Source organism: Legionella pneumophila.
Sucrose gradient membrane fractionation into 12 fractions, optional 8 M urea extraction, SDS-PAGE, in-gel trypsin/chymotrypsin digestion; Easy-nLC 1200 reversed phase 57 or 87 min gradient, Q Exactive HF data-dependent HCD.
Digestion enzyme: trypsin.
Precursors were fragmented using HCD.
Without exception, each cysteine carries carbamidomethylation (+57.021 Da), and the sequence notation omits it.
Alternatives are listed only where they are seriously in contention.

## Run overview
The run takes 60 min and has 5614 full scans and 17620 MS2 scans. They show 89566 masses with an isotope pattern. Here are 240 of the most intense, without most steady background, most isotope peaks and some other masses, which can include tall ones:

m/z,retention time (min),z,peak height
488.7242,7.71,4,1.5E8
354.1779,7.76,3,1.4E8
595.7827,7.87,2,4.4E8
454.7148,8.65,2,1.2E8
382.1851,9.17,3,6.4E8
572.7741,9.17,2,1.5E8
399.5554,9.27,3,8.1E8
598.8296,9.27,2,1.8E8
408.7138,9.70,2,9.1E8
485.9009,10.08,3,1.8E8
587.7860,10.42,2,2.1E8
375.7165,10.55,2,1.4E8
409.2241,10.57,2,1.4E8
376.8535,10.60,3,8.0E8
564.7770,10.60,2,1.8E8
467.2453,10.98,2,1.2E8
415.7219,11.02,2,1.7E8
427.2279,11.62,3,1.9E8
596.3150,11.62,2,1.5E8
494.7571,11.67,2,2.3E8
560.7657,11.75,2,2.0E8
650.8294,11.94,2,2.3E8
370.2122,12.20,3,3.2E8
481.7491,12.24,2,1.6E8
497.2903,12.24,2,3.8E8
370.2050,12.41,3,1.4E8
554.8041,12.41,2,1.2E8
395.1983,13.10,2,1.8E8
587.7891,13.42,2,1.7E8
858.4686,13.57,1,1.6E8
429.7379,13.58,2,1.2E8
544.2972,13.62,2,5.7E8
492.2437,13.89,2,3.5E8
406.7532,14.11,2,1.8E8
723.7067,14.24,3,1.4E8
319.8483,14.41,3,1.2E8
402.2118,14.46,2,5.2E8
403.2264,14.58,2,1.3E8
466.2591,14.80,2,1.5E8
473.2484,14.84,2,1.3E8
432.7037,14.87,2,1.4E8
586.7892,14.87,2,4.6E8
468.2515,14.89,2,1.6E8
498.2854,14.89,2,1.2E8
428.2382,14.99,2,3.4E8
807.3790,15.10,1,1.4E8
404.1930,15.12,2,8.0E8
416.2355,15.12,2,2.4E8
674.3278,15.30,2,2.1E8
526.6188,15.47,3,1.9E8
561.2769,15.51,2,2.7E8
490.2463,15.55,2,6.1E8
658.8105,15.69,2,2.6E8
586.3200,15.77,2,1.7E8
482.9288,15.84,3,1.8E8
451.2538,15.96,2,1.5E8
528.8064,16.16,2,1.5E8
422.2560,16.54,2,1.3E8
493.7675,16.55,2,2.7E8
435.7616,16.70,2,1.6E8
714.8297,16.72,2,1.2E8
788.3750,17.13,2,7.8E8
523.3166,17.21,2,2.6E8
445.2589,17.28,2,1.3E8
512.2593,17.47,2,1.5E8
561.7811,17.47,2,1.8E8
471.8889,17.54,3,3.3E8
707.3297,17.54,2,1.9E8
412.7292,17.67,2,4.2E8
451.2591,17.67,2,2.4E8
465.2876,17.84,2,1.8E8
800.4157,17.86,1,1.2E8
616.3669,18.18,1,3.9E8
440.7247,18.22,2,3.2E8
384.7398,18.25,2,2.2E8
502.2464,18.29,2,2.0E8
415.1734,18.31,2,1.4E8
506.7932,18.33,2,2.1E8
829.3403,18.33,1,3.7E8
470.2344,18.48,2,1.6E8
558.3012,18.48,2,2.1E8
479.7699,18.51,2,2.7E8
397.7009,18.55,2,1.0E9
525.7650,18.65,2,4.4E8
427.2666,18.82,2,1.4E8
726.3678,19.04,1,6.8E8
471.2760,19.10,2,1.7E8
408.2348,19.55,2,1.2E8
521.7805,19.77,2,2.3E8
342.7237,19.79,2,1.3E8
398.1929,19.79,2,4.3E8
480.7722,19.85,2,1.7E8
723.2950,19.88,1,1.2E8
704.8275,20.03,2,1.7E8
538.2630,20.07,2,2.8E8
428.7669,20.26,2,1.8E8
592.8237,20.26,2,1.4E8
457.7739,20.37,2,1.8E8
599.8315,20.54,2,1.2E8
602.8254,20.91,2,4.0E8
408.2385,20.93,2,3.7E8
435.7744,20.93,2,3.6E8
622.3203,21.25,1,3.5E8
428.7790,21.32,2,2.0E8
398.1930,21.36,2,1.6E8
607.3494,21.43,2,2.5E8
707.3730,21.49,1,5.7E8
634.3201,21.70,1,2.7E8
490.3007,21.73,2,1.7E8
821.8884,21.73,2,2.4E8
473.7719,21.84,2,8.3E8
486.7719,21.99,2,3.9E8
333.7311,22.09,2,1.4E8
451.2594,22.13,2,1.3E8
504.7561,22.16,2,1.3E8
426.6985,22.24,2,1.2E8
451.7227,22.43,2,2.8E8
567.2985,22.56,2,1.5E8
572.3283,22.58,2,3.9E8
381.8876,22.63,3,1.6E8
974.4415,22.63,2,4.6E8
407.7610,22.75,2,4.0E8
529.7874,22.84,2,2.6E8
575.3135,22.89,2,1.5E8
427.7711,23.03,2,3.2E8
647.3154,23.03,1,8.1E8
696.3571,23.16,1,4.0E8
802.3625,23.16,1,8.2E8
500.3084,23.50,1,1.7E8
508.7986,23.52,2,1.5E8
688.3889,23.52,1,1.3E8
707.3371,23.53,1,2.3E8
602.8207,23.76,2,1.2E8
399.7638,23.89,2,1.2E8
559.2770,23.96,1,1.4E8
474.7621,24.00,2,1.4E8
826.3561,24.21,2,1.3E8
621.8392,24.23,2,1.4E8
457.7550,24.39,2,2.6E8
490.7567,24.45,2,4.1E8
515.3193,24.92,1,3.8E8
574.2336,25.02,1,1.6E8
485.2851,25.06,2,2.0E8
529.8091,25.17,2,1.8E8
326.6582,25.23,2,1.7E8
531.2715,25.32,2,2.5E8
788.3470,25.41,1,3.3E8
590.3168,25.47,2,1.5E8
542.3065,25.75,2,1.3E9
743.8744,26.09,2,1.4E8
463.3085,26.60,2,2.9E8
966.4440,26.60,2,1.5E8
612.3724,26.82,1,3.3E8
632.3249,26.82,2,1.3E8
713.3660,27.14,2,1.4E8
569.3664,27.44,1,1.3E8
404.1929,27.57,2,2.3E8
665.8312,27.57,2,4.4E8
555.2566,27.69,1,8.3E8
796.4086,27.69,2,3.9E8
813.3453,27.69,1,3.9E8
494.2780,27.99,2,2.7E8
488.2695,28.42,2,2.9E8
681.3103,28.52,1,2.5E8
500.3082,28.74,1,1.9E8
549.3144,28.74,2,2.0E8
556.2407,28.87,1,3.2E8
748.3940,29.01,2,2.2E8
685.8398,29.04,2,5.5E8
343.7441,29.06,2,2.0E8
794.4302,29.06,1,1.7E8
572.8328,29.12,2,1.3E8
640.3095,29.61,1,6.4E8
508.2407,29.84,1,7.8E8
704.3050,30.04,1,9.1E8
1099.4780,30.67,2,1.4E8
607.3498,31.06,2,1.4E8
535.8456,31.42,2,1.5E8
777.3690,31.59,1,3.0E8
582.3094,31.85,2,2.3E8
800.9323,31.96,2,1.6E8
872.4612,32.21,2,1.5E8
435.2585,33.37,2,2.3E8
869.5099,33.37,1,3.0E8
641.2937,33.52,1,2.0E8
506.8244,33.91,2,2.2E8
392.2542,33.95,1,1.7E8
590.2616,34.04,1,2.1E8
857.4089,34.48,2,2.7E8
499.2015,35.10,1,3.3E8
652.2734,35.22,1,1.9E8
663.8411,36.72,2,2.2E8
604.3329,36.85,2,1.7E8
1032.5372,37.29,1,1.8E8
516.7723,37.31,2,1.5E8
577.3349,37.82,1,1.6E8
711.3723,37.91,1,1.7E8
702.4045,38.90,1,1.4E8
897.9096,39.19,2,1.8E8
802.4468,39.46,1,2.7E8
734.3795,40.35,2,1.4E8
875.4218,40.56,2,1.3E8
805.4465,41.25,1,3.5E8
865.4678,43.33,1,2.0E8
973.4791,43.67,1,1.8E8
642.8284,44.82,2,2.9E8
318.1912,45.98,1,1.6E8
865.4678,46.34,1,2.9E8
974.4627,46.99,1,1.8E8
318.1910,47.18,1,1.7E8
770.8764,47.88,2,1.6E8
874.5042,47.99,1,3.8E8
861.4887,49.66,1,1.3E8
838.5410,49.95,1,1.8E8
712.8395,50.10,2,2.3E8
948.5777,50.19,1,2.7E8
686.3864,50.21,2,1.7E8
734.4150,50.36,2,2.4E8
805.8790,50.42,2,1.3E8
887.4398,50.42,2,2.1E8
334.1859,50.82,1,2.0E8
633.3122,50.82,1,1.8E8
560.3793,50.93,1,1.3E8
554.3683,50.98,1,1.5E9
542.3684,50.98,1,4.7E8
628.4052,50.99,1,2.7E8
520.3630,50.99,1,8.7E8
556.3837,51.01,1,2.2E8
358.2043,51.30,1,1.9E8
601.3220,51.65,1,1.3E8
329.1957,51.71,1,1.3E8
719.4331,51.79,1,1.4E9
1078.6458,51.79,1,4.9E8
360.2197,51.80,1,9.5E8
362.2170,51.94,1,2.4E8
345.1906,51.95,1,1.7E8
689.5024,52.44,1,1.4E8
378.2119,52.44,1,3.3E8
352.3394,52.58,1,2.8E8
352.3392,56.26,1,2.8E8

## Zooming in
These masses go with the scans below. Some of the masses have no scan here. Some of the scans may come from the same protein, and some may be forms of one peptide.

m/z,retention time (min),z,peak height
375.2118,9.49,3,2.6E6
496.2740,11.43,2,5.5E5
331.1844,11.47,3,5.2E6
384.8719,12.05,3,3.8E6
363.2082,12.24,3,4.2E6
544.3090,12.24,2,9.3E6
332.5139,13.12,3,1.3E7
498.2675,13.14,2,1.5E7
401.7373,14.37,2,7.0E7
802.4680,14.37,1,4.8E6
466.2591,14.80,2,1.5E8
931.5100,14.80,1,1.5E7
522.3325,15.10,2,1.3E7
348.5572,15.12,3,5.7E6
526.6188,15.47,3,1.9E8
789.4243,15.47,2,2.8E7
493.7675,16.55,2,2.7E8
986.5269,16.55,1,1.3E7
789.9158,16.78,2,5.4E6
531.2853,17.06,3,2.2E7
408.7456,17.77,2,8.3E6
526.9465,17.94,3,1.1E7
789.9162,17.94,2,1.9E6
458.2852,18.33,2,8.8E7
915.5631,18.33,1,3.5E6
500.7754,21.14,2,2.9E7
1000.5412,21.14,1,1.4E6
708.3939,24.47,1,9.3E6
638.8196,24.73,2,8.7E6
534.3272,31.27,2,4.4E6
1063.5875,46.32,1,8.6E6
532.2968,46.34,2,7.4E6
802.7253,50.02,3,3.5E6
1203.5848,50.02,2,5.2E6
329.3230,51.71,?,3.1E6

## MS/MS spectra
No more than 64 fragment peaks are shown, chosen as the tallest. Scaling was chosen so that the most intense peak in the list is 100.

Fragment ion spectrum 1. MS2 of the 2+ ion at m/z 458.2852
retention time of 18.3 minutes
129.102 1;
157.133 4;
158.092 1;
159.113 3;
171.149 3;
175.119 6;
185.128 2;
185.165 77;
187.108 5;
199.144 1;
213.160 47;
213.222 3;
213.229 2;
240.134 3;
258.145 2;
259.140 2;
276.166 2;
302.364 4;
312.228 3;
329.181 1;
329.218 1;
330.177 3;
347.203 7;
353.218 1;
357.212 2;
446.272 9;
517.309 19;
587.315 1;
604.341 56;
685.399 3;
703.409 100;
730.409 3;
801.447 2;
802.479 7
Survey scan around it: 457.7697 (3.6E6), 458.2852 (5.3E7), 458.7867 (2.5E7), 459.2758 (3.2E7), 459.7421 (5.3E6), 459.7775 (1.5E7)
Peptide call: LVVSAVATR (prob. 99%)
Protein: IcmL protein (icmL, Q6QFU5)
Annotated peaks: 158.092 (y1-NH3), 159.113 (int VS-CO), 171.149 (int VV-CO), 175.119 (y1), 185.165 (a2), 187.108 (int VS), 199.144 (int VV), 213.160 (b2), 240.134 (int VSA-H2O), 258.145 (int VSA), 259.140 (y2-NH3), 276.166 (y2), 312.228 (b3), 329.181 (int SAVA), 330.177 (y3-NH3), 347.203 (y3), 357.212 (int VVSA), 446.272 (y4), 517.309 (y5), 587.315 (y6-NH3), 604.341 (y6), 685.399 (y7-H2O), 703.409 (y7), 802.479 (y8)

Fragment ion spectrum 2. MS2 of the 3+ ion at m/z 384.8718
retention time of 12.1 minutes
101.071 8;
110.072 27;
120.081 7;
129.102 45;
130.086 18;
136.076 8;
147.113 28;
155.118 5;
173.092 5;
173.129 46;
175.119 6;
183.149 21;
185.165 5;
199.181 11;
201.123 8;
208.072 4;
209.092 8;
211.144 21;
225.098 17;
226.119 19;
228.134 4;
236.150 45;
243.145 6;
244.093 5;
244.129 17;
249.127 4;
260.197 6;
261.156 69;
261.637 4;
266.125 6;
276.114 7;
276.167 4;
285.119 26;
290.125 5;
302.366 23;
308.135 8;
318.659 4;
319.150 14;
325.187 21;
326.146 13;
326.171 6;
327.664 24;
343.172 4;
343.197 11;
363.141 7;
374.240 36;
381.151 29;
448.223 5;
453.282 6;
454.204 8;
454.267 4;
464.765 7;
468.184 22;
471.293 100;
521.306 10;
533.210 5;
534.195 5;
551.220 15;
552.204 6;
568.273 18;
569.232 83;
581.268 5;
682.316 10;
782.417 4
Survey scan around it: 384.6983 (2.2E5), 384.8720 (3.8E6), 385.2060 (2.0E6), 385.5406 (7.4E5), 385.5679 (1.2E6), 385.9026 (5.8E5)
Peptide call: TSHQDLPLNK (prob. 99%)
Protein: Cytochrome c biogenesis ATP-binding export protein CcmA (ccmA, Q8RPP4)
Annotated peaks: 101.071 (Q immonium), 110.072 (H immonium), 129.102 (y1-H2O), 130.086 (y1-NH3), 147.113 (y1), 183.149 (int LP-CO), 211.144 (int LP), 225.098 (int SH), 228.134 (int LN), 236.150 (y4 2+), 243.145 (y2-H2O), 244.093 (int QD), 244.129 (y2-NH3), 261.156 (y2), 266.125 (int HQ), 276.114 (b5-H2O 2+), 285.119 (b5 2+), 308.135 (b3-H2O), 325.187 (int PLN), 326.146 (b3), 326.171 (int DLP), 374.240 (y3), 381.151 (int HQD), 453.282 (y4-H2O), 454.204 (b4), 454.267 (y4-NH3), 468.184 (int SHQD), 471.293 (y4), 551.220 (b5-H2O), 552.204 (b5-NH3), 569.232 (b5), 682.316 (b6)

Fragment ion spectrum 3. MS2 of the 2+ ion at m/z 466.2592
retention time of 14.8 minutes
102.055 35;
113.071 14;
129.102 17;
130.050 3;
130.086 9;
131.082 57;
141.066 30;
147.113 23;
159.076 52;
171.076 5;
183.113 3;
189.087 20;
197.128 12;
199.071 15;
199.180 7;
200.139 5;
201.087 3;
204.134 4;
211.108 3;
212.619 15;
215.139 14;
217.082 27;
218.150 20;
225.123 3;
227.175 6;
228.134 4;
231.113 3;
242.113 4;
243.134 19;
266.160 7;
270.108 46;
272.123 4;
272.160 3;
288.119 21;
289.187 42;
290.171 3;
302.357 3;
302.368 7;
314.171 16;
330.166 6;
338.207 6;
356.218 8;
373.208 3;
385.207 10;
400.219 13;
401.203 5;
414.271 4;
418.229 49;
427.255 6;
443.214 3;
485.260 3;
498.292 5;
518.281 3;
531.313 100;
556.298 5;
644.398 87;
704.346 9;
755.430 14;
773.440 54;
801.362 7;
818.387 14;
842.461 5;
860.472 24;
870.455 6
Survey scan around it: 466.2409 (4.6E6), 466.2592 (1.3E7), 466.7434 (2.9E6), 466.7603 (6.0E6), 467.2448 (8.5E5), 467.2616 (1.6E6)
Peptide call: ASEIIEAAK (prob. 99%)
Protein: ATP synthase subunit b (atpF, Q5ZR97)
Annotated peaks: 102.055 (E immonium), 129.102 (y1-H2O), 130.086 (y1-NH3), 131.082 (a2), 141.066 (b2-H2O), 147.113 (y1), 159.076 (b2), 189.087 (int SE-CO), 199.071 (int SE-H2O), 199.180 (int II-CO), 200.139 (y2-H2O), 201.087 (int EA), 215.139 (int EI-CO), 217.082 (int SE), 218.150 (y2), 225.123 (int EI-H2O), 227.175 (int II), 243.134 (int EI), 266.160 (y5 2+), 270.108 (b3-H2O), 272.123 (int EAA), 272.160 (y3-NH3), 288.119 (b3), 289.187 (y3), 314.171 (int IEA), 330.166 (int SEI), 338.207 (int EII-H2O), 356.218 (int EII), 373.208 (a4), 385.207 (int IEAA), 400.219 (y4-H2O), 401.203 (b4), 418.229 (y4), 427.255 (int IIEA), 485.260 (int EIIE), 531.313 (y5), 644.398 (y6), 755.430 (y7-H2O), 773.440 (y7), 842.461 (y8-H2O), 860.472 (y8)

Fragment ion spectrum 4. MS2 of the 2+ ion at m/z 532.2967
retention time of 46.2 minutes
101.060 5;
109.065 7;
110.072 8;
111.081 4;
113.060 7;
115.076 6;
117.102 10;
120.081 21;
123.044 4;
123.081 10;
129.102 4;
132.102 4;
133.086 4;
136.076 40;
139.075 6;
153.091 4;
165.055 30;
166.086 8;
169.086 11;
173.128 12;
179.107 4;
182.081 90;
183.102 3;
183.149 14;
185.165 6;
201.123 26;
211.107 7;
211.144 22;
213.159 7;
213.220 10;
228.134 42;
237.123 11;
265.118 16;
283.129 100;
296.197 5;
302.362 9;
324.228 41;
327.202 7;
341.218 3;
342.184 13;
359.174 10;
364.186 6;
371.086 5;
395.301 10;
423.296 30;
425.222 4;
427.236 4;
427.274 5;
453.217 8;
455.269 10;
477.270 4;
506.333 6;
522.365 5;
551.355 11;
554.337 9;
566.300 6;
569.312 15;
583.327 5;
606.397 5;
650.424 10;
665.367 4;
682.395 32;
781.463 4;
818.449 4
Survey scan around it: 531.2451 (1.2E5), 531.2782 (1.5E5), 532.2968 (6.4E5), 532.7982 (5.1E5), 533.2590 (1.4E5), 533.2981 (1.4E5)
Peptide call: VQMPILVTY (prob. 99%)
Protein: IcmL protein (icmL, Q6QFU5)
Annotated peaks: 136.076 (Y immonium), 173.128 (int VT-CO), 182.081 (y1), 183.149 (int PI-CO), 185.165 (int LV-CO), 201.123 (int VT), 211.107 (b2-NH3), 211.144 (int PI), 213.159 (int LV), 228.134 (b2), 265.118 (y2-H2O), 283.129 (y2), 324.228 (int PIL), 342.184 (int MPI), 359.174 (b3), 364.186 (y3-H2O), 423.296 (int PILV), 455.269 (int MPIL), 477.270 (y4-H2O), 569.312 (b5), 665.367 (b6-NH3), 682.395 (b6), 781.463 (b7), 818.449 (y7-H2O)

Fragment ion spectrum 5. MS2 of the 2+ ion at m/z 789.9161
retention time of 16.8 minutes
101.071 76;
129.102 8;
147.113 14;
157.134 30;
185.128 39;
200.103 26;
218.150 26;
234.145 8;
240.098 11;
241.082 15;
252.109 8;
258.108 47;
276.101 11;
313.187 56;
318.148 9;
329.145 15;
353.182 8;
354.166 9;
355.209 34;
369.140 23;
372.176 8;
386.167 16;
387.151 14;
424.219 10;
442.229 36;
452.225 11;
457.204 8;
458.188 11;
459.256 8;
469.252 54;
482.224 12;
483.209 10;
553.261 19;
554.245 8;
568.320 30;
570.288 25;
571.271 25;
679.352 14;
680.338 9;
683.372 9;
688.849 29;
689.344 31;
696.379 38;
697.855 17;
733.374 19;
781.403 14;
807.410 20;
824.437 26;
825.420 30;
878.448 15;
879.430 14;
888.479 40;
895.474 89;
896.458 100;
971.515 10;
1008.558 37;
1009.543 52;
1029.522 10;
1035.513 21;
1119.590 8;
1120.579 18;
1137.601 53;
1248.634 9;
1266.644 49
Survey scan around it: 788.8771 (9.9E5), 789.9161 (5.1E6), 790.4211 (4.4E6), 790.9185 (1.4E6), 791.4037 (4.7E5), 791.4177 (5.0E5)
Peptide call: LAQEQIAQ[Deamidated]QVNHAK (prob. 75%); else LAQEQ[Deamidated]IAQQVNHAK (prob. 20%)
Too few site-determining ions to place the modification firmly.
Protein: ATP synthase subunit b (atpF, Q5ZR97)
Annotated peaks (best match): 101.071 (Q immonium), 129.102 (y1-H2O), 147.113 (y1), 157.134 (a2), 185.128 (b2), 200.103 (int AQ), 218.150 (y2), 240.098 (int QE-H2O), 252.109 (int NH), 258.108 (int QE), 313.187 (b3), 329.145 (int AQE), 355.209 (y3), 386.167 (int QEQ), 424.219 (b4-H2O), 442.229 (b4), 452.225 (y4-NH3), 457.204 (int AQEQ), 469.252 (y4), 553.261 (b5-NH3), 568.320 (y5), 570.288 (b5), 679.352 (y6-NH3), 683.372 (b6), 688.849 (y12-H2O 2+), 689.344 (y12-NH3 2+), 696.379 (y6), 697.855 (y12 2+), 733.374 (y13 2+), 781.403 (parent-NH3 2+), 825.420 (y7), 879.430 (y8-NH3), 896.458 (y8), 1009.543 (y9), 1120.579 (y10-NH3), 1137.601 (y10), 1248.634 (y11-H2O), 1266.644 (y11)

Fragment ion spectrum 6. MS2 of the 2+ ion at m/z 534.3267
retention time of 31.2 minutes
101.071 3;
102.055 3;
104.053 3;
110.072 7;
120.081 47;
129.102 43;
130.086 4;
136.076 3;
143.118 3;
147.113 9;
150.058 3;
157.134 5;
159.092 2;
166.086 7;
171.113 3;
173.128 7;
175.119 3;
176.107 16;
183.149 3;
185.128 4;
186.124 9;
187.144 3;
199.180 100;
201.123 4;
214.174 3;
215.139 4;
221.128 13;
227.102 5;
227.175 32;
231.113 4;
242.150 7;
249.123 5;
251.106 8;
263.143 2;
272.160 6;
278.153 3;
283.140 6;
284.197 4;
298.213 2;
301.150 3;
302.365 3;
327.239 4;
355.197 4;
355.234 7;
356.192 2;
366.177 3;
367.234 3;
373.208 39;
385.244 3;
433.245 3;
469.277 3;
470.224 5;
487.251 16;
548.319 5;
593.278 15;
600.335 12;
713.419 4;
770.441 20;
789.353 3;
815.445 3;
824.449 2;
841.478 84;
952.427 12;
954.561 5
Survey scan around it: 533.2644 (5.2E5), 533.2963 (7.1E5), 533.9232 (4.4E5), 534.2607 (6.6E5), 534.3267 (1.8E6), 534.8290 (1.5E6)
Peptide call: LIAGLLNPEK (prob. 99%)
Protein: Cytochrome c biogenesis ATP-binding export protein CcmA (ccmA, Q8RPP4)
Annotated peaks: 102.055 (E immonium), 129.102 (y1-H2O), 130.086 (y1-NH3), 143.118 (int GL-CO), 147.113 (y1), 157.134 (int IA-CO), 171.113 (int GL), 185.128 (int IA), 199.180 (a2), 227.102 (int PE), 227.175 (b2), 242.150 (int IAG), 284.197 (int GLL), 298.213 (b3), 327.239 (a4), 355.197 (y3-H2O), 355.234 (b4), 373.208 (y3), 470.224 (y4-NH3), 487.251 (y4), 600.335 (y5), 713.419 (y6), 770.441 (y7), 824.449 (y8-NH3), 841.478 (y8), 954.561 (y9)

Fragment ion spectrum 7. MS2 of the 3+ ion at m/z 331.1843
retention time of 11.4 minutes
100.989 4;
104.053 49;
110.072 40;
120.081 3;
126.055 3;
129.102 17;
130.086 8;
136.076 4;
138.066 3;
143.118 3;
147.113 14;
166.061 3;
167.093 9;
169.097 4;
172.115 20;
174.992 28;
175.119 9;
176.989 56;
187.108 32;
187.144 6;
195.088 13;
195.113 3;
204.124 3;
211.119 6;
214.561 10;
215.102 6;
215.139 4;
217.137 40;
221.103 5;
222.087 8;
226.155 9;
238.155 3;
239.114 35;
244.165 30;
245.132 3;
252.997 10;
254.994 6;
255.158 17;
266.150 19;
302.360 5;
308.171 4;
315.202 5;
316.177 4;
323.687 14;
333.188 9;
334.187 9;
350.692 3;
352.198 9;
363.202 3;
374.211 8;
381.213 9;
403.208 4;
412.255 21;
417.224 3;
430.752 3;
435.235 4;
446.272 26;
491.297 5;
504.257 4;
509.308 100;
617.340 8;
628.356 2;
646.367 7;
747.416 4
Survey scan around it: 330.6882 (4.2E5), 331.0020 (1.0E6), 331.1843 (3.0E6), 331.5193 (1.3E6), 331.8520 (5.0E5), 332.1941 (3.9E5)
Peptide call: MITHPPAPK (prob. 99%)
Protein: IcmL protein (icmL, Q6QFU5)
Annotated peaks: 104.053 (M immonium), 110.072 (H immonium), 129.102 (y1-H2O), 130.086 (y1-NH3), 147.113 (y1), 169.097 (int PA), 187.144 (int IT-CO), 195.113 (int PP), 211.119 (int TH-CO), 215.139 (int IT), 217.137 (a2), 221.103 (int TH-H2O), 226.155 (y2-H2O), 239.114 (int TH), 244.165 (y2), 245.132 (b2), 255.158 (y5 2+), 266.150 (int PPA), 315.202 (y3), 323.687 (y6 2+), 334.187 (int ITH-H2O), 352.198 (int ITH), 363.202 (int PPAP), 374.211 (y7 2+), 403.208 (int HPPA), 412.255 (y4), 430.752 (y8 2+), 509.308 (y5), 646.367 (y6), 747.416 (y7)

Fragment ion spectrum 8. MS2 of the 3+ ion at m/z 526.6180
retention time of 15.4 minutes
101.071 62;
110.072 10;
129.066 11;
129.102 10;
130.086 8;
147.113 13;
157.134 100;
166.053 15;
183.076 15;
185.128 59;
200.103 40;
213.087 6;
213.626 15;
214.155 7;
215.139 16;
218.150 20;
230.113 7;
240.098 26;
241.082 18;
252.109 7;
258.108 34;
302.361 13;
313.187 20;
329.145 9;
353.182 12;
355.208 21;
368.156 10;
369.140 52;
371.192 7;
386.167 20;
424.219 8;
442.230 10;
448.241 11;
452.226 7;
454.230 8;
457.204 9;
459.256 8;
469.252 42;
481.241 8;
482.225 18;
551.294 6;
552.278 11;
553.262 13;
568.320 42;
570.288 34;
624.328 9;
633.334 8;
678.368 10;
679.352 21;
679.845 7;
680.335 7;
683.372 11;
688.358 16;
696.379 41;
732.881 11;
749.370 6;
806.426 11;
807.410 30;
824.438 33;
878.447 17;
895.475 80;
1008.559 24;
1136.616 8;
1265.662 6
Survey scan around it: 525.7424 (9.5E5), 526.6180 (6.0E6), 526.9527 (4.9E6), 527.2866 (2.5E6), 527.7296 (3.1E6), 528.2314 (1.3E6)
Peptide call: LAQEQIAQQVNHAK (prob. 99%)
Protein: ATP synthase subunit b (atpF, Q5ZR97)
Annotated peaks: 101.071 (Q immonium), 110.072 (H immonium), 129.102 (y1-H2O), 130.086 (y1-NH3), 147.113 (y1), 157.134 (a2), 185.128 (b2), 200.103 (int AQ), 218.150 (y2), 230.113 (int QE-CO), 240.098 (int QE-H2O), 252.109 (int NH), 258.108 (int QE), 313.187 (b3), 329.145 (int AQE), 353.182 (int EQI-H2O), 355.208 (y3), 368.156 (int QEQ-H2O), 371.192 (int EQI), 386.167 (int QEQ), 424.219 (b4-H2O), 442.230 (b4), 448.241 (y8 2+), 452.226 (y4-NH3), 457.204 (int AQEQ), 469.252 (y4), 551.294 (y5-NH3), 552.278 (b5-H2O), 553.262 (b5-NH3), 568.320 (y5), 570.288 (b5), 624.328 (y11-H2O 2+), 633.334 (y11 2+), 679.352 (y6-NH3), 683.372 (b6), 688.358 (y12-H2O 2+), 696.379 (y6), 732.881 (y13 2+), 807.410 (y7-NH3), 824.438 (y7), 878.447 (y8-NH3), 895.475 (y8), 1008.559 (y9), 1136.616 (y10), 1265.662 (y11)

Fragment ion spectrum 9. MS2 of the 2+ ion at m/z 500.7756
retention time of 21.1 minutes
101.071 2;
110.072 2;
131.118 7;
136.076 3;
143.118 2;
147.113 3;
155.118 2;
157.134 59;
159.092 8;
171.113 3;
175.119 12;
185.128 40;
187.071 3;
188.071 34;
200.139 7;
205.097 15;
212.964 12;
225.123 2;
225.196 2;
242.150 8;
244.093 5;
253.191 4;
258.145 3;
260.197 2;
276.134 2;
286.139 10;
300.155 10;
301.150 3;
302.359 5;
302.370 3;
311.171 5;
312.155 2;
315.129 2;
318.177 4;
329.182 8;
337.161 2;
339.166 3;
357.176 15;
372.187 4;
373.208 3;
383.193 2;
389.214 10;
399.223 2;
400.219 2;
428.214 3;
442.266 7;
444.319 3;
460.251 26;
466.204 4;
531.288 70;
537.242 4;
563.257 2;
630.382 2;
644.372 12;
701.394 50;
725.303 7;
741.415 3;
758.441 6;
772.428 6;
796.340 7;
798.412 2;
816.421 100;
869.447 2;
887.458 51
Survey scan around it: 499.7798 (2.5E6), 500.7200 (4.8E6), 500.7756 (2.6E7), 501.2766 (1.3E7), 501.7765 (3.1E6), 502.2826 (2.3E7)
Peptide call: IADGLAAAE[Methyl]R (prob. 90%)
Protein: ATP synthase subunit b (atpF, Q5ZR97)
Annotated peaks: 143.118 (int GL-CO), 157.134 (a2), 171.113 (int GL), 175.119 (y1), 185.128 (b2), 187.071 (int AD), 242.150 (int GLA), 244.093 (int ADG), 286.139 (int DGL), 300.155 (b3), 301.150 (y2-NH3), 318.177 (y2), 329.182 (a4), 339.166 (b4-H2O), 357.176 (b4), 372.187 (y3-NH3), 389.214 (y3), 460.251 (y4), 531.288 (y5), 644.372 (y6), 701.394 (y7), 798.412 (y8-H2O), 816.421 (y8), 869.447 (y9-H2O), 887.458 (y9)

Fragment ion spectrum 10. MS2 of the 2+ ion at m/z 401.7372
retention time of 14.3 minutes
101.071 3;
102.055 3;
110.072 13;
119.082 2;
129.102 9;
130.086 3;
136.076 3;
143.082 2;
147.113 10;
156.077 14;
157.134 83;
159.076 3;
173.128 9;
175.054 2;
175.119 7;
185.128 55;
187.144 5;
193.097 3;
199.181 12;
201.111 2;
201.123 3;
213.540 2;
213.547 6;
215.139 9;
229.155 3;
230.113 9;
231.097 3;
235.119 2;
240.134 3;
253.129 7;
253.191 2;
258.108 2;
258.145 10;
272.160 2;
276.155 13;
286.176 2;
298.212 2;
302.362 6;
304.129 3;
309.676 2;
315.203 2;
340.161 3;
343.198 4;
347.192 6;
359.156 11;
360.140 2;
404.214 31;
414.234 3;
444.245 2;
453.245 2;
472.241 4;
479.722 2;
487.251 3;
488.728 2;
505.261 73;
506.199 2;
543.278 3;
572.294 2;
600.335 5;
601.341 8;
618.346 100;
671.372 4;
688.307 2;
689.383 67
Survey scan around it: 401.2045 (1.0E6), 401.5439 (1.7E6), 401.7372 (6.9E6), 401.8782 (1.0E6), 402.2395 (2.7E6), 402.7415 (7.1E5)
Peptide call: LAITGAEK (prob. 99%)
Protein: ATP synthase subunit b (atpF, Q5ZR97)
Annotated peaks: 102.055 (E immonium), 129.102 (y1-H2O), 130.086 (y1-NH3), 147.113 (y1), 157.134 (a2), 159.076 (int TG), 185.128 (b2), 187.144 (int IT-CO), 215.139 (int IT), 230.113 (int TGA), 258.108 (int GAE), 258.145 (y2-H2O), 272.160 (int ITG), 276.155 (y2), 286.176 (int AIT), 298.212 (b3), 309.676 (y6 2+), 343.198 (int AITG), 347.192 (y3), 359.156 (int TGAE), 404.214 (y4), 487.251 (y5-H2O), 505.261 (y5), 600.335 (y6-H2O), 618.346 (y6), 671.372 (y7-H2O), 689.383 (y7)

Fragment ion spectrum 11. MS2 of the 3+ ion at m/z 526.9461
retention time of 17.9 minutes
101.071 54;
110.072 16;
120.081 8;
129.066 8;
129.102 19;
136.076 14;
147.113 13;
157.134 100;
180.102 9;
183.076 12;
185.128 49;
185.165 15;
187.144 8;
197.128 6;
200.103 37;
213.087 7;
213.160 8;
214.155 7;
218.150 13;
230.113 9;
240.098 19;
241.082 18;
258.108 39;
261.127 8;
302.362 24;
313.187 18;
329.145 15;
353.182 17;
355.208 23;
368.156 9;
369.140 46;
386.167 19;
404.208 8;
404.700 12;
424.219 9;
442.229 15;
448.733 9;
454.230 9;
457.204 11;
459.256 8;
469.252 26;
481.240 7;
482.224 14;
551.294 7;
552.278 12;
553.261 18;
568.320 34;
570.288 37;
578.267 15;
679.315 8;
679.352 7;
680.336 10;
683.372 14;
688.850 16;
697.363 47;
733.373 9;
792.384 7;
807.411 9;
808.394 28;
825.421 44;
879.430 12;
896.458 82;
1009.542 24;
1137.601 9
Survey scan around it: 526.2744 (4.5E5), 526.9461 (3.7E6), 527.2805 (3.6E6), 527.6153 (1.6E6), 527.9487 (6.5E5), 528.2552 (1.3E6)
Against scan 8, the neutral mass is about 0.98 Da heavier. Shared peaks include that scan's b4, b5, b6, y1, y2, y3, y4 and y5. Shifted by that mass, divided by the ion's charge: that scan's y6 to 697.363, y7 to 825.421, y8 to 896.458, y8 2+ to 448.733, y9 to 1009.542.
Peptide call: LAQEQIAQQ[Deamidated]VNHAK (prob. 99%)
Protein: ATP synthase subunit b (atpF, Q5ZR97)
Annotated peaks: 101.071 (Q immonium), 110.072 (H immonium), 129.102 (y1-H2O), 147.113 (y1), 157.134 (a2), 185.128 (b2), 200.103 (int AQ), 218.150 (y2), 230.113 (int QE-CO), 240.098 (int QE-H2O), 258.108 (int QE), 313.187 (b3), 329.145 (int AQE), 355.208 (y3), 368.156 (int QEQ-H2O), 386.167 (int QEQ), 404.700 (y7-NH3 2+), 424.219 (b4-H2O), 442.229 (b4), 448.733 (y8 2+), 457.204 (int AQEQ), 469.252 (y4), 551.294 (y5-NH3), 552.278 (b5-H2O), 553.261 (b5-NH3), 568.320 (y5), 570.288 (b5), 680.336 (y6-NH3), 683.372 (b6), 688.850 (y12-H2O 2+), 697.363 (y6), 733.373 (y13 2+), 808.394 (y7-NH3), 825.421 (y7), 879.430 (y8-NH3), 896.458 (y8), 1009.542 (y9), 1137.601 (y10)

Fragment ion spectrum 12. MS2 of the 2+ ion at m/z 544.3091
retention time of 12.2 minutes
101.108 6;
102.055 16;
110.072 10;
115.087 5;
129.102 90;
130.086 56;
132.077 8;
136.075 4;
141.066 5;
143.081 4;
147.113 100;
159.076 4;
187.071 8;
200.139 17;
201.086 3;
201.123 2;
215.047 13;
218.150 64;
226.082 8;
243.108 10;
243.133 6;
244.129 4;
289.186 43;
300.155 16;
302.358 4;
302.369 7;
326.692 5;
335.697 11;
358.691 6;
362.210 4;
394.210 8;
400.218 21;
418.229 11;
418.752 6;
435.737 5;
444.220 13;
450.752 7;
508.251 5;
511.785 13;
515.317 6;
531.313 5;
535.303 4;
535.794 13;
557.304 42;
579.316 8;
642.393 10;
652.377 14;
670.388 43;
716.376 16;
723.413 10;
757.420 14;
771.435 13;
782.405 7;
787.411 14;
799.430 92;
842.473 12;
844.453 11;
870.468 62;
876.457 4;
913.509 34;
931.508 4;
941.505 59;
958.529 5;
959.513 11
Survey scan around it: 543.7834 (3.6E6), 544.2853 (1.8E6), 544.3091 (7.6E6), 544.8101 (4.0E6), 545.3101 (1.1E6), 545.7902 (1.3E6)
Against scan 3, the neutral mass is about 156.10 Da heavier. The peaks in common include scan 3's y1, y2, y3, y4 and y5. Moved by the same mass: scan 3's b3 to 444.220 (b4 here), b4 to 557.304 (b5 here).
Peptide call: RASEIIEAAK (prob. 99%)
Protein: ATP synthase subunit b (atpF, Q5ZR97)
Annotated peaks: 101.108 (K immonium), 102.055 (E immonium), 115.087 (int AA-CO), 129.102 (y1-H2O), 130.086 (y1-NH3), 141.066 (int AS-H2O), 143.081 (int AA), 147.113 (y1), 159.076 (int AS), 200.139 (y2-H2O), 201.086 (int EA), 201.123 (y2-NH3), 218.150 (y2), 243.133 (int EI), 289.186 (y3), 326.692 (b6-H2O 2+), 335.697 (b6 2+), 400.218 (b7 2+), 418.229 (y4), 435.737 (b8 2+), 444.220 (b4), 531.313 (y5), 535.303 (parent-H2O 2+), 535.794 (parent-NH3 2+), 557.304 (b5), 642.393 (a6), 652.377 (b6-H2O), 670.388 (b6), 771.435 (a7), 782.405 (b7-NH3), 799.430 (b7), 842.473 (a8), 870.468 (b8), 913.509 (a9), 931.508 (y9), 941.505 (b9)

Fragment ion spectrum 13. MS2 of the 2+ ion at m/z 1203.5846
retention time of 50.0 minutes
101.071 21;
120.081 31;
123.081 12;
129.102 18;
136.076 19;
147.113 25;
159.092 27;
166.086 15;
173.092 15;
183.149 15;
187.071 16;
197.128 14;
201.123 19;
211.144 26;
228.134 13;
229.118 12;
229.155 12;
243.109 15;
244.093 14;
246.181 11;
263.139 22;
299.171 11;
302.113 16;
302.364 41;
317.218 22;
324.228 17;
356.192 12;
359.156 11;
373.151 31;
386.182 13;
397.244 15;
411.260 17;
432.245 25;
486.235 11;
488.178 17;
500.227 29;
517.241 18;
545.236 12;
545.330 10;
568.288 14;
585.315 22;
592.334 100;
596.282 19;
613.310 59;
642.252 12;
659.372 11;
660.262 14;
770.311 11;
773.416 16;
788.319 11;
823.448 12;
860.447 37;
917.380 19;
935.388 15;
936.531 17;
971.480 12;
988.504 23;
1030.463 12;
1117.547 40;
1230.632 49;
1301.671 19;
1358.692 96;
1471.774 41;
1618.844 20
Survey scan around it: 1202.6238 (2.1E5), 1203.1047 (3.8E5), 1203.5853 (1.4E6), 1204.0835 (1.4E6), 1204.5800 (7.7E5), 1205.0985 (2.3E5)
Peptide call: TAEGWDQFLGALEQSNNLDAVK (prob. 99%)
Protein: IcmL protein (icmL, Q6QFU5)
Annotated peaks: 101.071 (Q immonium), 120.081 (F immonium), 129.102 (y1-H2O), 147.113 (y1), 159.092 (W immonium), 173.092 (b2), 187.071 (int EG), 201.123 (int LD-CO), 228.134 (int NL), 229.118 (int LD), 229.155 (y2-NH3), 244.093 (int DQ), 246.181 (y2), 302.113 (int WD), 317.218 (y3), 359.156 (b4), 373.151 (int EGW), 432.245 (y4), 488.178 (int EGWD), 517.241 (a5), 545.236 (b5), 545.330 (y5), 642.252 (b6-H2O), 659.372 (y6), 660.262 (b6), 770.311 (b7-H2O), 773.416 (y7), 788.319 (b7), 860.447 (y8), 917.380 (b8-H2O), 935.388 (b8), 971.480 (y9-NH3), 988.504 (y9), 1030.463 (b9-H2O), 1117.547 (y10), 1230.632 (y11), 1301.671 (y12), 1358.692 (y13), 1471.774 (y14), 1618.844 (y15)

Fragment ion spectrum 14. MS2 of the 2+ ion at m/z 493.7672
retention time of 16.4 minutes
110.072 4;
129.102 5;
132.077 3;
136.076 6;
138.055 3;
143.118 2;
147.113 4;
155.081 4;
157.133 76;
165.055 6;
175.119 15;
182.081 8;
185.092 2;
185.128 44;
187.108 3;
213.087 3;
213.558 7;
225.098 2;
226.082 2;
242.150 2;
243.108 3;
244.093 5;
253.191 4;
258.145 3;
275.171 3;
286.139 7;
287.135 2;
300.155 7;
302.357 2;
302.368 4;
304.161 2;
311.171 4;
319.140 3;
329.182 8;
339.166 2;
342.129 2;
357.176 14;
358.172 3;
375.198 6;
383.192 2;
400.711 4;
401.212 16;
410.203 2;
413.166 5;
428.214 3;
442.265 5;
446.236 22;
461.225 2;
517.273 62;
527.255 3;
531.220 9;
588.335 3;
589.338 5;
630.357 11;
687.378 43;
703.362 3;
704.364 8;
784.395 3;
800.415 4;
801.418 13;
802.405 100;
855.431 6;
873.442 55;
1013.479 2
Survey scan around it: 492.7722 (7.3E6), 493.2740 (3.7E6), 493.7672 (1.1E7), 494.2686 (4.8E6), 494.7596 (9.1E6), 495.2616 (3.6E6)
Relative to scan 9, this peptide measures about 14.02 Da lighter. Recurring here: scan 9's b2, b3, b4 and y1. Moved by the same mass: that scan's y2 to 304.161, y3 to 375.198, y4 to 446.236, y5 to 517.273, y6 to 630.357.
Peptide call: IADGLAAAER (prob. 99%)
Protein: ATP synthase subunit b (atpF, Q5ZR97)
Annotated peaks: 157.133 (a2), 175.119 (y1), 185.128 (b2), 242.150 (int GLA), 244.093 (int ADG), 286.139 (int DGL), 287.135 (y2-NH3), 300.155 (b3), 304.161 (y2), 329.182 (a4), 339.166 (b4-H2O), 357.176 (b4), 358.172 (y3-NH3), 375.198 (y3), 446.236 (y4), 517.273 (y5), 630.357 (y6), 687.378 (y7), 784.395 (y8-H2O), 802.405 (y8), 855.431 (y9-H2O), 873.442 (y9)

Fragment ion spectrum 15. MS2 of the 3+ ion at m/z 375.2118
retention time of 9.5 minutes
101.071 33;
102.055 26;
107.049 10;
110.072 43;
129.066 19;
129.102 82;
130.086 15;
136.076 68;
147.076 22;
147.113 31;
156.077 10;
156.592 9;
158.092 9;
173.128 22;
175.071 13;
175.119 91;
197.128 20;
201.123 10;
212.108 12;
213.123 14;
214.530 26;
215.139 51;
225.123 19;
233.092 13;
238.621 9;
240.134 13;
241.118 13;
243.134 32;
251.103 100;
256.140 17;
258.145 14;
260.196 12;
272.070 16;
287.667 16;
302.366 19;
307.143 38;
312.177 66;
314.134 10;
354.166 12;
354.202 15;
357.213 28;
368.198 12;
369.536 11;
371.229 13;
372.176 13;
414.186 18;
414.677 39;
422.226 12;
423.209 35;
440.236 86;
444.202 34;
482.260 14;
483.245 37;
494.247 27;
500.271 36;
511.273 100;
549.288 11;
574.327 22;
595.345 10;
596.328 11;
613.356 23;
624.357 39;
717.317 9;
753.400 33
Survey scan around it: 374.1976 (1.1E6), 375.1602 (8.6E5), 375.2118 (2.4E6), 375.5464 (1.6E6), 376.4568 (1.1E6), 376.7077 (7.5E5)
Peptide call: KELELAQHR (prob. 99%)
Protein: ATP synthase subunit b (atpF, Q5ZR97)
Annotated peaks: 101.071 (Q immonium), 102.055 (E immonium), 110.072 (H immonium), 156.592 (y2 2+), 158.092 (y1-NH3), 175.119 (y1), 212.108 (y3-NH3 2+), 215.139 (int EL-CO), 225.123 (int EL-H2O), 240.134 (b2-H2O), 241.118 (b2-NH3), 243.134 (int EL), 256.140 (y4 2+), 258.145 (b2), 312.177 (y2), 354.166 (int ELE-H2O), 354.202 (b3-NH3), 368.198 (y6-H2O 2+), 369.536 (parent-NH3 3+), 371.229 (b3), 372.176 (int ELE), 422.226 (y3-H2O), 423.209 (y3-NH3), 440.236 (y3), 482.260 (b4-H2O), 483.245 (b4-NH3), 494.247 (y4-NH3), 500.271 (b4), 511.273 (y4), 595.345 (b5-H2O), 596.328 (b5-NH3), 613.356 (b5), 624.357 (y5), 753.400 (y6)

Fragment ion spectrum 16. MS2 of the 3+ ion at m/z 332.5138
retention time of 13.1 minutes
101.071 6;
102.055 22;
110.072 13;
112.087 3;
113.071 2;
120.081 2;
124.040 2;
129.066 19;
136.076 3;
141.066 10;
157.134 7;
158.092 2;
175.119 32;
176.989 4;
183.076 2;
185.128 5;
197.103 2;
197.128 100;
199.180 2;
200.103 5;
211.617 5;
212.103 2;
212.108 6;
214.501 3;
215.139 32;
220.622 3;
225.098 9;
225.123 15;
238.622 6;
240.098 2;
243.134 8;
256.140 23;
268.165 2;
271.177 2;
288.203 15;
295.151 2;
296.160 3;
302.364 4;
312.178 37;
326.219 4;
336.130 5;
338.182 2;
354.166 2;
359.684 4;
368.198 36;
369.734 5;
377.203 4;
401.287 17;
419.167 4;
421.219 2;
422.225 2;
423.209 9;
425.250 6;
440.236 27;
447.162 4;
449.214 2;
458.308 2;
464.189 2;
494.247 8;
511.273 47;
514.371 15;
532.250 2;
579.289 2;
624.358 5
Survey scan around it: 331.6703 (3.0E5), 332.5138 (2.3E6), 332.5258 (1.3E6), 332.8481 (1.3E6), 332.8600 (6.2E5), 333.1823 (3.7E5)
Compared with scan 15, the neutral mass is about 128.09 Da lighter. Shared peaks include scan 15's y1, y2, y3, y4, y4 2+ and y5. Shifted by that mass: scan 15's b3 to 243.134 (b2 here).
Peptide call: ELELAQHR (prob. 99%)
Protein: ATP synthase subunit b (atpF, Q5ZR97)
Annotated peaks: 101.071 (Q immonium), 102.055 (a1), 110.072 (H immonium), 112.087 (R-NH3 immonium), 157.134 (int LA-CO), 158.092 (y1-NH3), 175.119 (y1), 185.128 (int LA), 200.103 (int AQ), 212.108 (y3-NH3 2+), 215.139 (a2), 220.622 (y3 2+), 225.123 (b2-H2O), 243.134 (b2), 256.140 (y4 2+), 295.151 (y2-NH3), 312.178 (y2), 354.166 (b3-H2O), 368.198 (y6-H2O 2+), 377.203 (y6 2+), 422.225 (y3-H2O), 423.209 (y3-NH3), 440.236 (y3), 494.247 (y4-NH3), 511.273 (y4), 624.358 (y5)

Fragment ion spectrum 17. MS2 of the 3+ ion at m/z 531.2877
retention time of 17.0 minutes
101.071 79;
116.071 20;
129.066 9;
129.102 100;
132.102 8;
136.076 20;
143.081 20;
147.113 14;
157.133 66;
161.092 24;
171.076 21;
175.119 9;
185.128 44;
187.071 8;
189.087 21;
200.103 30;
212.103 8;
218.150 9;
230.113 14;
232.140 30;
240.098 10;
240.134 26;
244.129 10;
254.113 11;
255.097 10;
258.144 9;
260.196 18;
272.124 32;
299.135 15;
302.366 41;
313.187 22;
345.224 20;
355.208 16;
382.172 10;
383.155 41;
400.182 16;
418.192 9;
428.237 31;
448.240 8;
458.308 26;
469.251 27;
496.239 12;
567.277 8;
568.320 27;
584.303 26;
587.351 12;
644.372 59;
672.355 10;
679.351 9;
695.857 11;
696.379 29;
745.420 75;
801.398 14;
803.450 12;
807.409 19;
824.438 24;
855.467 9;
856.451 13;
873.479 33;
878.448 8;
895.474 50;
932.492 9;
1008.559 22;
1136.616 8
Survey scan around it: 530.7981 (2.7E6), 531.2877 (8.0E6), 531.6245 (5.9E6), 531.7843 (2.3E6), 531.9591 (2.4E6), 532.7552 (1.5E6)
Compared with scan 8, the neutral mass is about 14.01 Da heavier. The peaks in common include that scan's y4, y5, y6, y7, y8, y8 2+, y9 and y10. Moved by the same mass: that scan's b5 to 584.303.
Peptide call: LAQE[Methyl]QIAQQVNHAK (prob. 90%)
Protein: ATP synthase subunit b (atpF, Q5ZR97)
Annotated peaks: 101.071 (Q immonium), 129.102 (y1-H2O), 147.113 (y1), 157.133 (a2), 185.128 (b2), 218.150 (y2), 313.187 (b3), 355.208 (y3), 382.172 (int QE[Methyl]Q-H2O), 400.182 (int QE[Methyl]Q), 448.240 (y8 2+), 469.251 (y4), 567.277 (b5-NH3), 568.320 (y5), 584.303 (b5), 679.351 (y6-NH3), 695.857 (y12-NH3 2+), 696.379 (y6), 807.409 (y7-NH3), 824.438 (y7), 878.448 (y8-NH3), 895.474 (y8), 1008.559 (y9), 1136.616 (y10)

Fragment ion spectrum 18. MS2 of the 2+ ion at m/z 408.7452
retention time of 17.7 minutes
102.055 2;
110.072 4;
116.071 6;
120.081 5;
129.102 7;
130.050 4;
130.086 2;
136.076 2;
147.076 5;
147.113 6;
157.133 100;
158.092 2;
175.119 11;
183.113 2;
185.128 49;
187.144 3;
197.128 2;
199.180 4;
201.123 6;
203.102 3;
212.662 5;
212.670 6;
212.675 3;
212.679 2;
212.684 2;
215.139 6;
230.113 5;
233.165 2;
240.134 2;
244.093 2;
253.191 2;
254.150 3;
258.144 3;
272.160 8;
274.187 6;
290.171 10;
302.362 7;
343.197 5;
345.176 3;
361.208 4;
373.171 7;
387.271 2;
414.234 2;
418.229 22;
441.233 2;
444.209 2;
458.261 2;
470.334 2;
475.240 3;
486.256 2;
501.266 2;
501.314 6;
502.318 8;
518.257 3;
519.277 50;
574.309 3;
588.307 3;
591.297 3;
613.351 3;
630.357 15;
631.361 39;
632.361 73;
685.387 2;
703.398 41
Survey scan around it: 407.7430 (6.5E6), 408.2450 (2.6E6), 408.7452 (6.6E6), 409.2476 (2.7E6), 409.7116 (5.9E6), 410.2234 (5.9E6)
Compared with scan 10, this peptide measures about 14.02 Da heavier. Recurring here: scan 10's b2 and y1. Moved by the same mass: that scan's y2 to 290.171, y3 to 361.208, y4 to 418.229, y5 to 519.277, y6 to 632.361.
Peptide call: LAITGAE[Methyl]K (prob. 90%)
Protein: ATP synthase subunit b (atpF, Q5ZR97)
Annotated peaks: 129.102 (y1-H2O), 130.086 (y1-NH3), 147.113 (y1), 157.133 (a2), 185.128 (b2), 187.144 (int IT-CO), 197.128 (int IT-H2O), 215.139 (int IT), 230.113 (int TGA), 272.160 (y2-H2O), 290.171 (y2), 343.197 (y3-H2O), 361.208 (y3), 373.171 (int TGAE[Methyl]), 418.229 (y4), 501.266 (y5-H2O), 519.277 (y5), 632.361 (y6), 685.387 (y7-H2O), 703.398 (y7)

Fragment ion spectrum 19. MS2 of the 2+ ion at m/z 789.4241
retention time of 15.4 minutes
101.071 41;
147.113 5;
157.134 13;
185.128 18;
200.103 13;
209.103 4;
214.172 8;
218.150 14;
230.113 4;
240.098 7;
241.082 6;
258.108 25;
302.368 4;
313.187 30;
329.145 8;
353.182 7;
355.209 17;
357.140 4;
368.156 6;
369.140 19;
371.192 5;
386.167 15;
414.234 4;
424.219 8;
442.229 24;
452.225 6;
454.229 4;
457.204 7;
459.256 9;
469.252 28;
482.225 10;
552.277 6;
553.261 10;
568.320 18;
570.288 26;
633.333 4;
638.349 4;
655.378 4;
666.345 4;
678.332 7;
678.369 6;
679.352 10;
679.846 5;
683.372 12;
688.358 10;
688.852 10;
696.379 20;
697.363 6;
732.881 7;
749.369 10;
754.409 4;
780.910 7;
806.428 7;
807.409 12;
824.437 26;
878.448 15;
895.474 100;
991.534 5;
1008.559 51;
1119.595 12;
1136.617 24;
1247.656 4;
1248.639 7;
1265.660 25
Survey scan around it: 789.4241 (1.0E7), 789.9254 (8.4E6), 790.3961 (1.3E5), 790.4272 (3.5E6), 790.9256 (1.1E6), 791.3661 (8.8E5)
Same neutral mass as scan 8, at another charge and at about the same time. Shared peaks include scan 8's y6, y7, y8, y9, y10, y11, y11 2+ and y13 2+.
Peptide call: LAQEQIAQQVNHAK (prob. 99%)
Protein: ATP synthase subunit b (atpF, Q5ZR97)
Annotated peaks: 101.071 (Q immonium), 147.113 (y1), 157.134 (a2), 185.128 (b2), 200.103 (int AQ), 209.103 (int HA), 218.150 (y2), 230.113 (int QE-CO), 240.098 (int QE-H2O), 258.108 (int QE), 313.187 (b3), 329.145 (int AQE), 353.182 (int EQI-H2O), 355.209 (y3), 368.156 (int QEQ-H2O), 371.192 (int EQI), 386.167 (int QEQ), 414.234 (a4), 424.219 (b4-H2O), 442.229 (b4), 452.225 (y4-NH3), 457.204 (int AQEQ), 469.252 (y4), 552.277 (b5-H2O), 553.261 (b5-NH3), 568.320 (y5), 570.288 (b5), 633.333 (y11 2+), 655.378 (a6), 666.345 (b6-NH3), 679.352 (y6-NH3), 683.372 (b6), 688.358 (y12-H2O 2+), 688.852 (y12-NH3 2+), 696.379 (y6), 697.363 (y12 2+), 732.881 (y13 2+), 754.409 (b7), 780.910 (parent-NH3 2+), 807.409 (y7-NH3), 824.437 (y7), 878.448 (y8-NH3), 895.474 (y8), 991.534 (y9-NH3), 1008.559 (y9), 1119.595 (y10-NH3), 1136.617 (y10), 1247.656 (y11-H2O), 1248.639 (y11-NH3), 1265.660 (y11)

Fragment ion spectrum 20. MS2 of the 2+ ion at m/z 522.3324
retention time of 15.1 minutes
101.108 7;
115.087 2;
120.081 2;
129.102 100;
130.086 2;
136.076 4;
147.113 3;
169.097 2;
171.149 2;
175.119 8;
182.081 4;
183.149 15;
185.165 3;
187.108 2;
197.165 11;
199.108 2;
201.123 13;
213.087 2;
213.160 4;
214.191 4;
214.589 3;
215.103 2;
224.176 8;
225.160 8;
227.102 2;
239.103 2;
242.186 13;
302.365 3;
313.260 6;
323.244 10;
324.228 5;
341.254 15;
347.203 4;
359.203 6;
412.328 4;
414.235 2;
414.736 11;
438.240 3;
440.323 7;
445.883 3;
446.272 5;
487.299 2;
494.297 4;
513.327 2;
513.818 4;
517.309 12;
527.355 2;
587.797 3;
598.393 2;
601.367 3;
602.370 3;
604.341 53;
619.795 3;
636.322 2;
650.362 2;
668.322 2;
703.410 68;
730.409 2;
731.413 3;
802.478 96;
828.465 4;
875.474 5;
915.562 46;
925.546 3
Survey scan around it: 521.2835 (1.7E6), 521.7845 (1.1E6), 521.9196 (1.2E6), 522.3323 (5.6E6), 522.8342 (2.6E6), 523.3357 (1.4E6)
Compared with scan 1, this peptide measures about 128.09 Da heavier. Recurring here: that scan's y1, y3, y4, y5, y6, y7 and y8. Shifted by that mass: scan 1's b2 to 341.254 (b3 here), b3 to 440.323 (b4 here).
Peptide call: KLVVSAVATR (prob. 99%)
Protein: IcmL protein (icmL, Q6QFU5)
Annotated peaks: 101.108 (a1), 169.097 (int VS-H2O), 175.119 (y1), 185.165 (int LV-CO), 187.108 (int VS), 213.160 (int LV), 214.191 (a2), 224.176 (b2-H2O), 225.160 (b2-NH3), 242.186 (b2), 313.260 (a3), 323.244 (b3-H2O), 324.228 (b3-NH3), 341.254 (b3), 347.203 (y3), 412.328 (a4), 440.323 (b4), 446.272 (y4), 513.327 (parent-H2O 2+), 513.818 (parent-NH3 2+), 517.309 (y5), 527.355 (b5), 598.393 (b6), 604.341 (y6), 703.410 (y7), 802.478 (y8), 915.562 (y9)
Looks chimeric with: DLPDTM[Oxidation]PQYKPSR, 3+, precursor 521.92. Ions: 359.203 (y3), 487.299 (y4), 650.362 (y5), 875.474 (y7)

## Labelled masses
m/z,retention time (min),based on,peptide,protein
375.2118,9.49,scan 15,KELELAQHR,atpF
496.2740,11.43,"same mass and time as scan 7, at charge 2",MITHPPAPK,icmL
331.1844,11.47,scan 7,MITHPPAPK,icmL
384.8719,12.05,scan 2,TSHQDLPLNK,ccmA
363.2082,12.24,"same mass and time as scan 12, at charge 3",RASEIIEAAK,atpF
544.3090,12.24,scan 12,RASEIIEAAK,atpF
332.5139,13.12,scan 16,ELELAQHR,atpF
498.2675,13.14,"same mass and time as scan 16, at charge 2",ELELAQHR,atpF
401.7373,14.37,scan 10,LAITGAEK,atpF
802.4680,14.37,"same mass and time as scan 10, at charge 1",LAITGAEK,atpF
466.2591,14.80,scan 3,ASEIIEAAK,atpF
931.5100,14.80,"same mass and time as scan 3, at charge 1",ASEIIEAAK,atpF
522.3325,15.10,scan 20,KLVVSAVATR,icmL
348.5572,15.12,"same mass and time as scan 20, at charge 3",KLVVSAVATR,icmL
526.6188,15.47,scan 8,LAQEQIAQQVNHAK,atpF
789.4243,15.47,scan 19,LAQEQIAQQVNHAK,atpF
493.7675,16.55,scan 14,IADGLAAAER,atpF
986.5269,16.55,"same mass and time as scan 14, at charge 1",IADGLAAAER,atpF
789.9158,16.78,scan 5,LAQEQIAQ[Deamidated]QVNHAK (site uncertain),atpF
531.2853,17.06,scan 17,LAQE[Methyl]QIAQQVNHAK,atpF
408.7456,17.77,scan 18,LAITGAE[Methyl]K,atpF
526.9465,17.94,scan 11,LAQEQIAQQ[Deamidated]VNHAK,atpF
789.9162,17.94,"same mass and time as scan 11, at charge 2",LAQEQIAQQ[Deamidated]VNHAK,atpF
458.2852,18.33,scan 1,LVVSAVATR,icmL
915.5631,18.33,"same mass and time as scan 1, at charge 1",LVVSAVATR,icmL
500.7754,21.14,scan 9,IADGLAAAE[Methyl]R,atpF
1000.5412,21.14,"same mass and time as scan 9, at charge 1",IADGLAAAE[Methyl]R,atpF
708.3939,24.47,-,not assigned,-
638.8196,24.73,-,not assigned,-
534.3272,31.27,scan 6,LIAGLLNPEK,ccmA
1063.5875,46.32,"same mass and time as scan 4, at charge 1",VQMPILVTY,icmL
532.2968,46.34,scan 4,VQMPILVTY,icmL
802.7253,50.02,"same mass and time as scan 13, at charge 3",TAEGWDQFLGALEQSNNLDAVK,icmL
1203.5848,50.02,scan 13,TAEGWDQFLGALEQSNNLDAVK,icmL
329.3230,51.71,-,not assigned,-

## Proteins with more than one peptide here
- Scans 1, 4, 7, 13 and 20: 5 peptides of IcmL protein (icmL, Q6QFU5). These scans cover residues 44-52, 109-130, 133-142 and 160-168 of its 212 residues.
- Scans 2 and 6: 2 peptides of Cytochrome c biogenesis ATP-binding export protein CcmA (ccmA, Q8RPP4). These scans cover residues 46-55 and 183-192 of its 200 residues.
- Scans 3, 5, 8, 9, 10, 11, 12, 14, 15, 16, 17, 18 and 19: 7 peptides of ATP synthase subunit b (atpF, Q5ZR97). These scans cover residues 40-49, 52-60, 82-91, 104-117 and 127-134 of its 156 residues.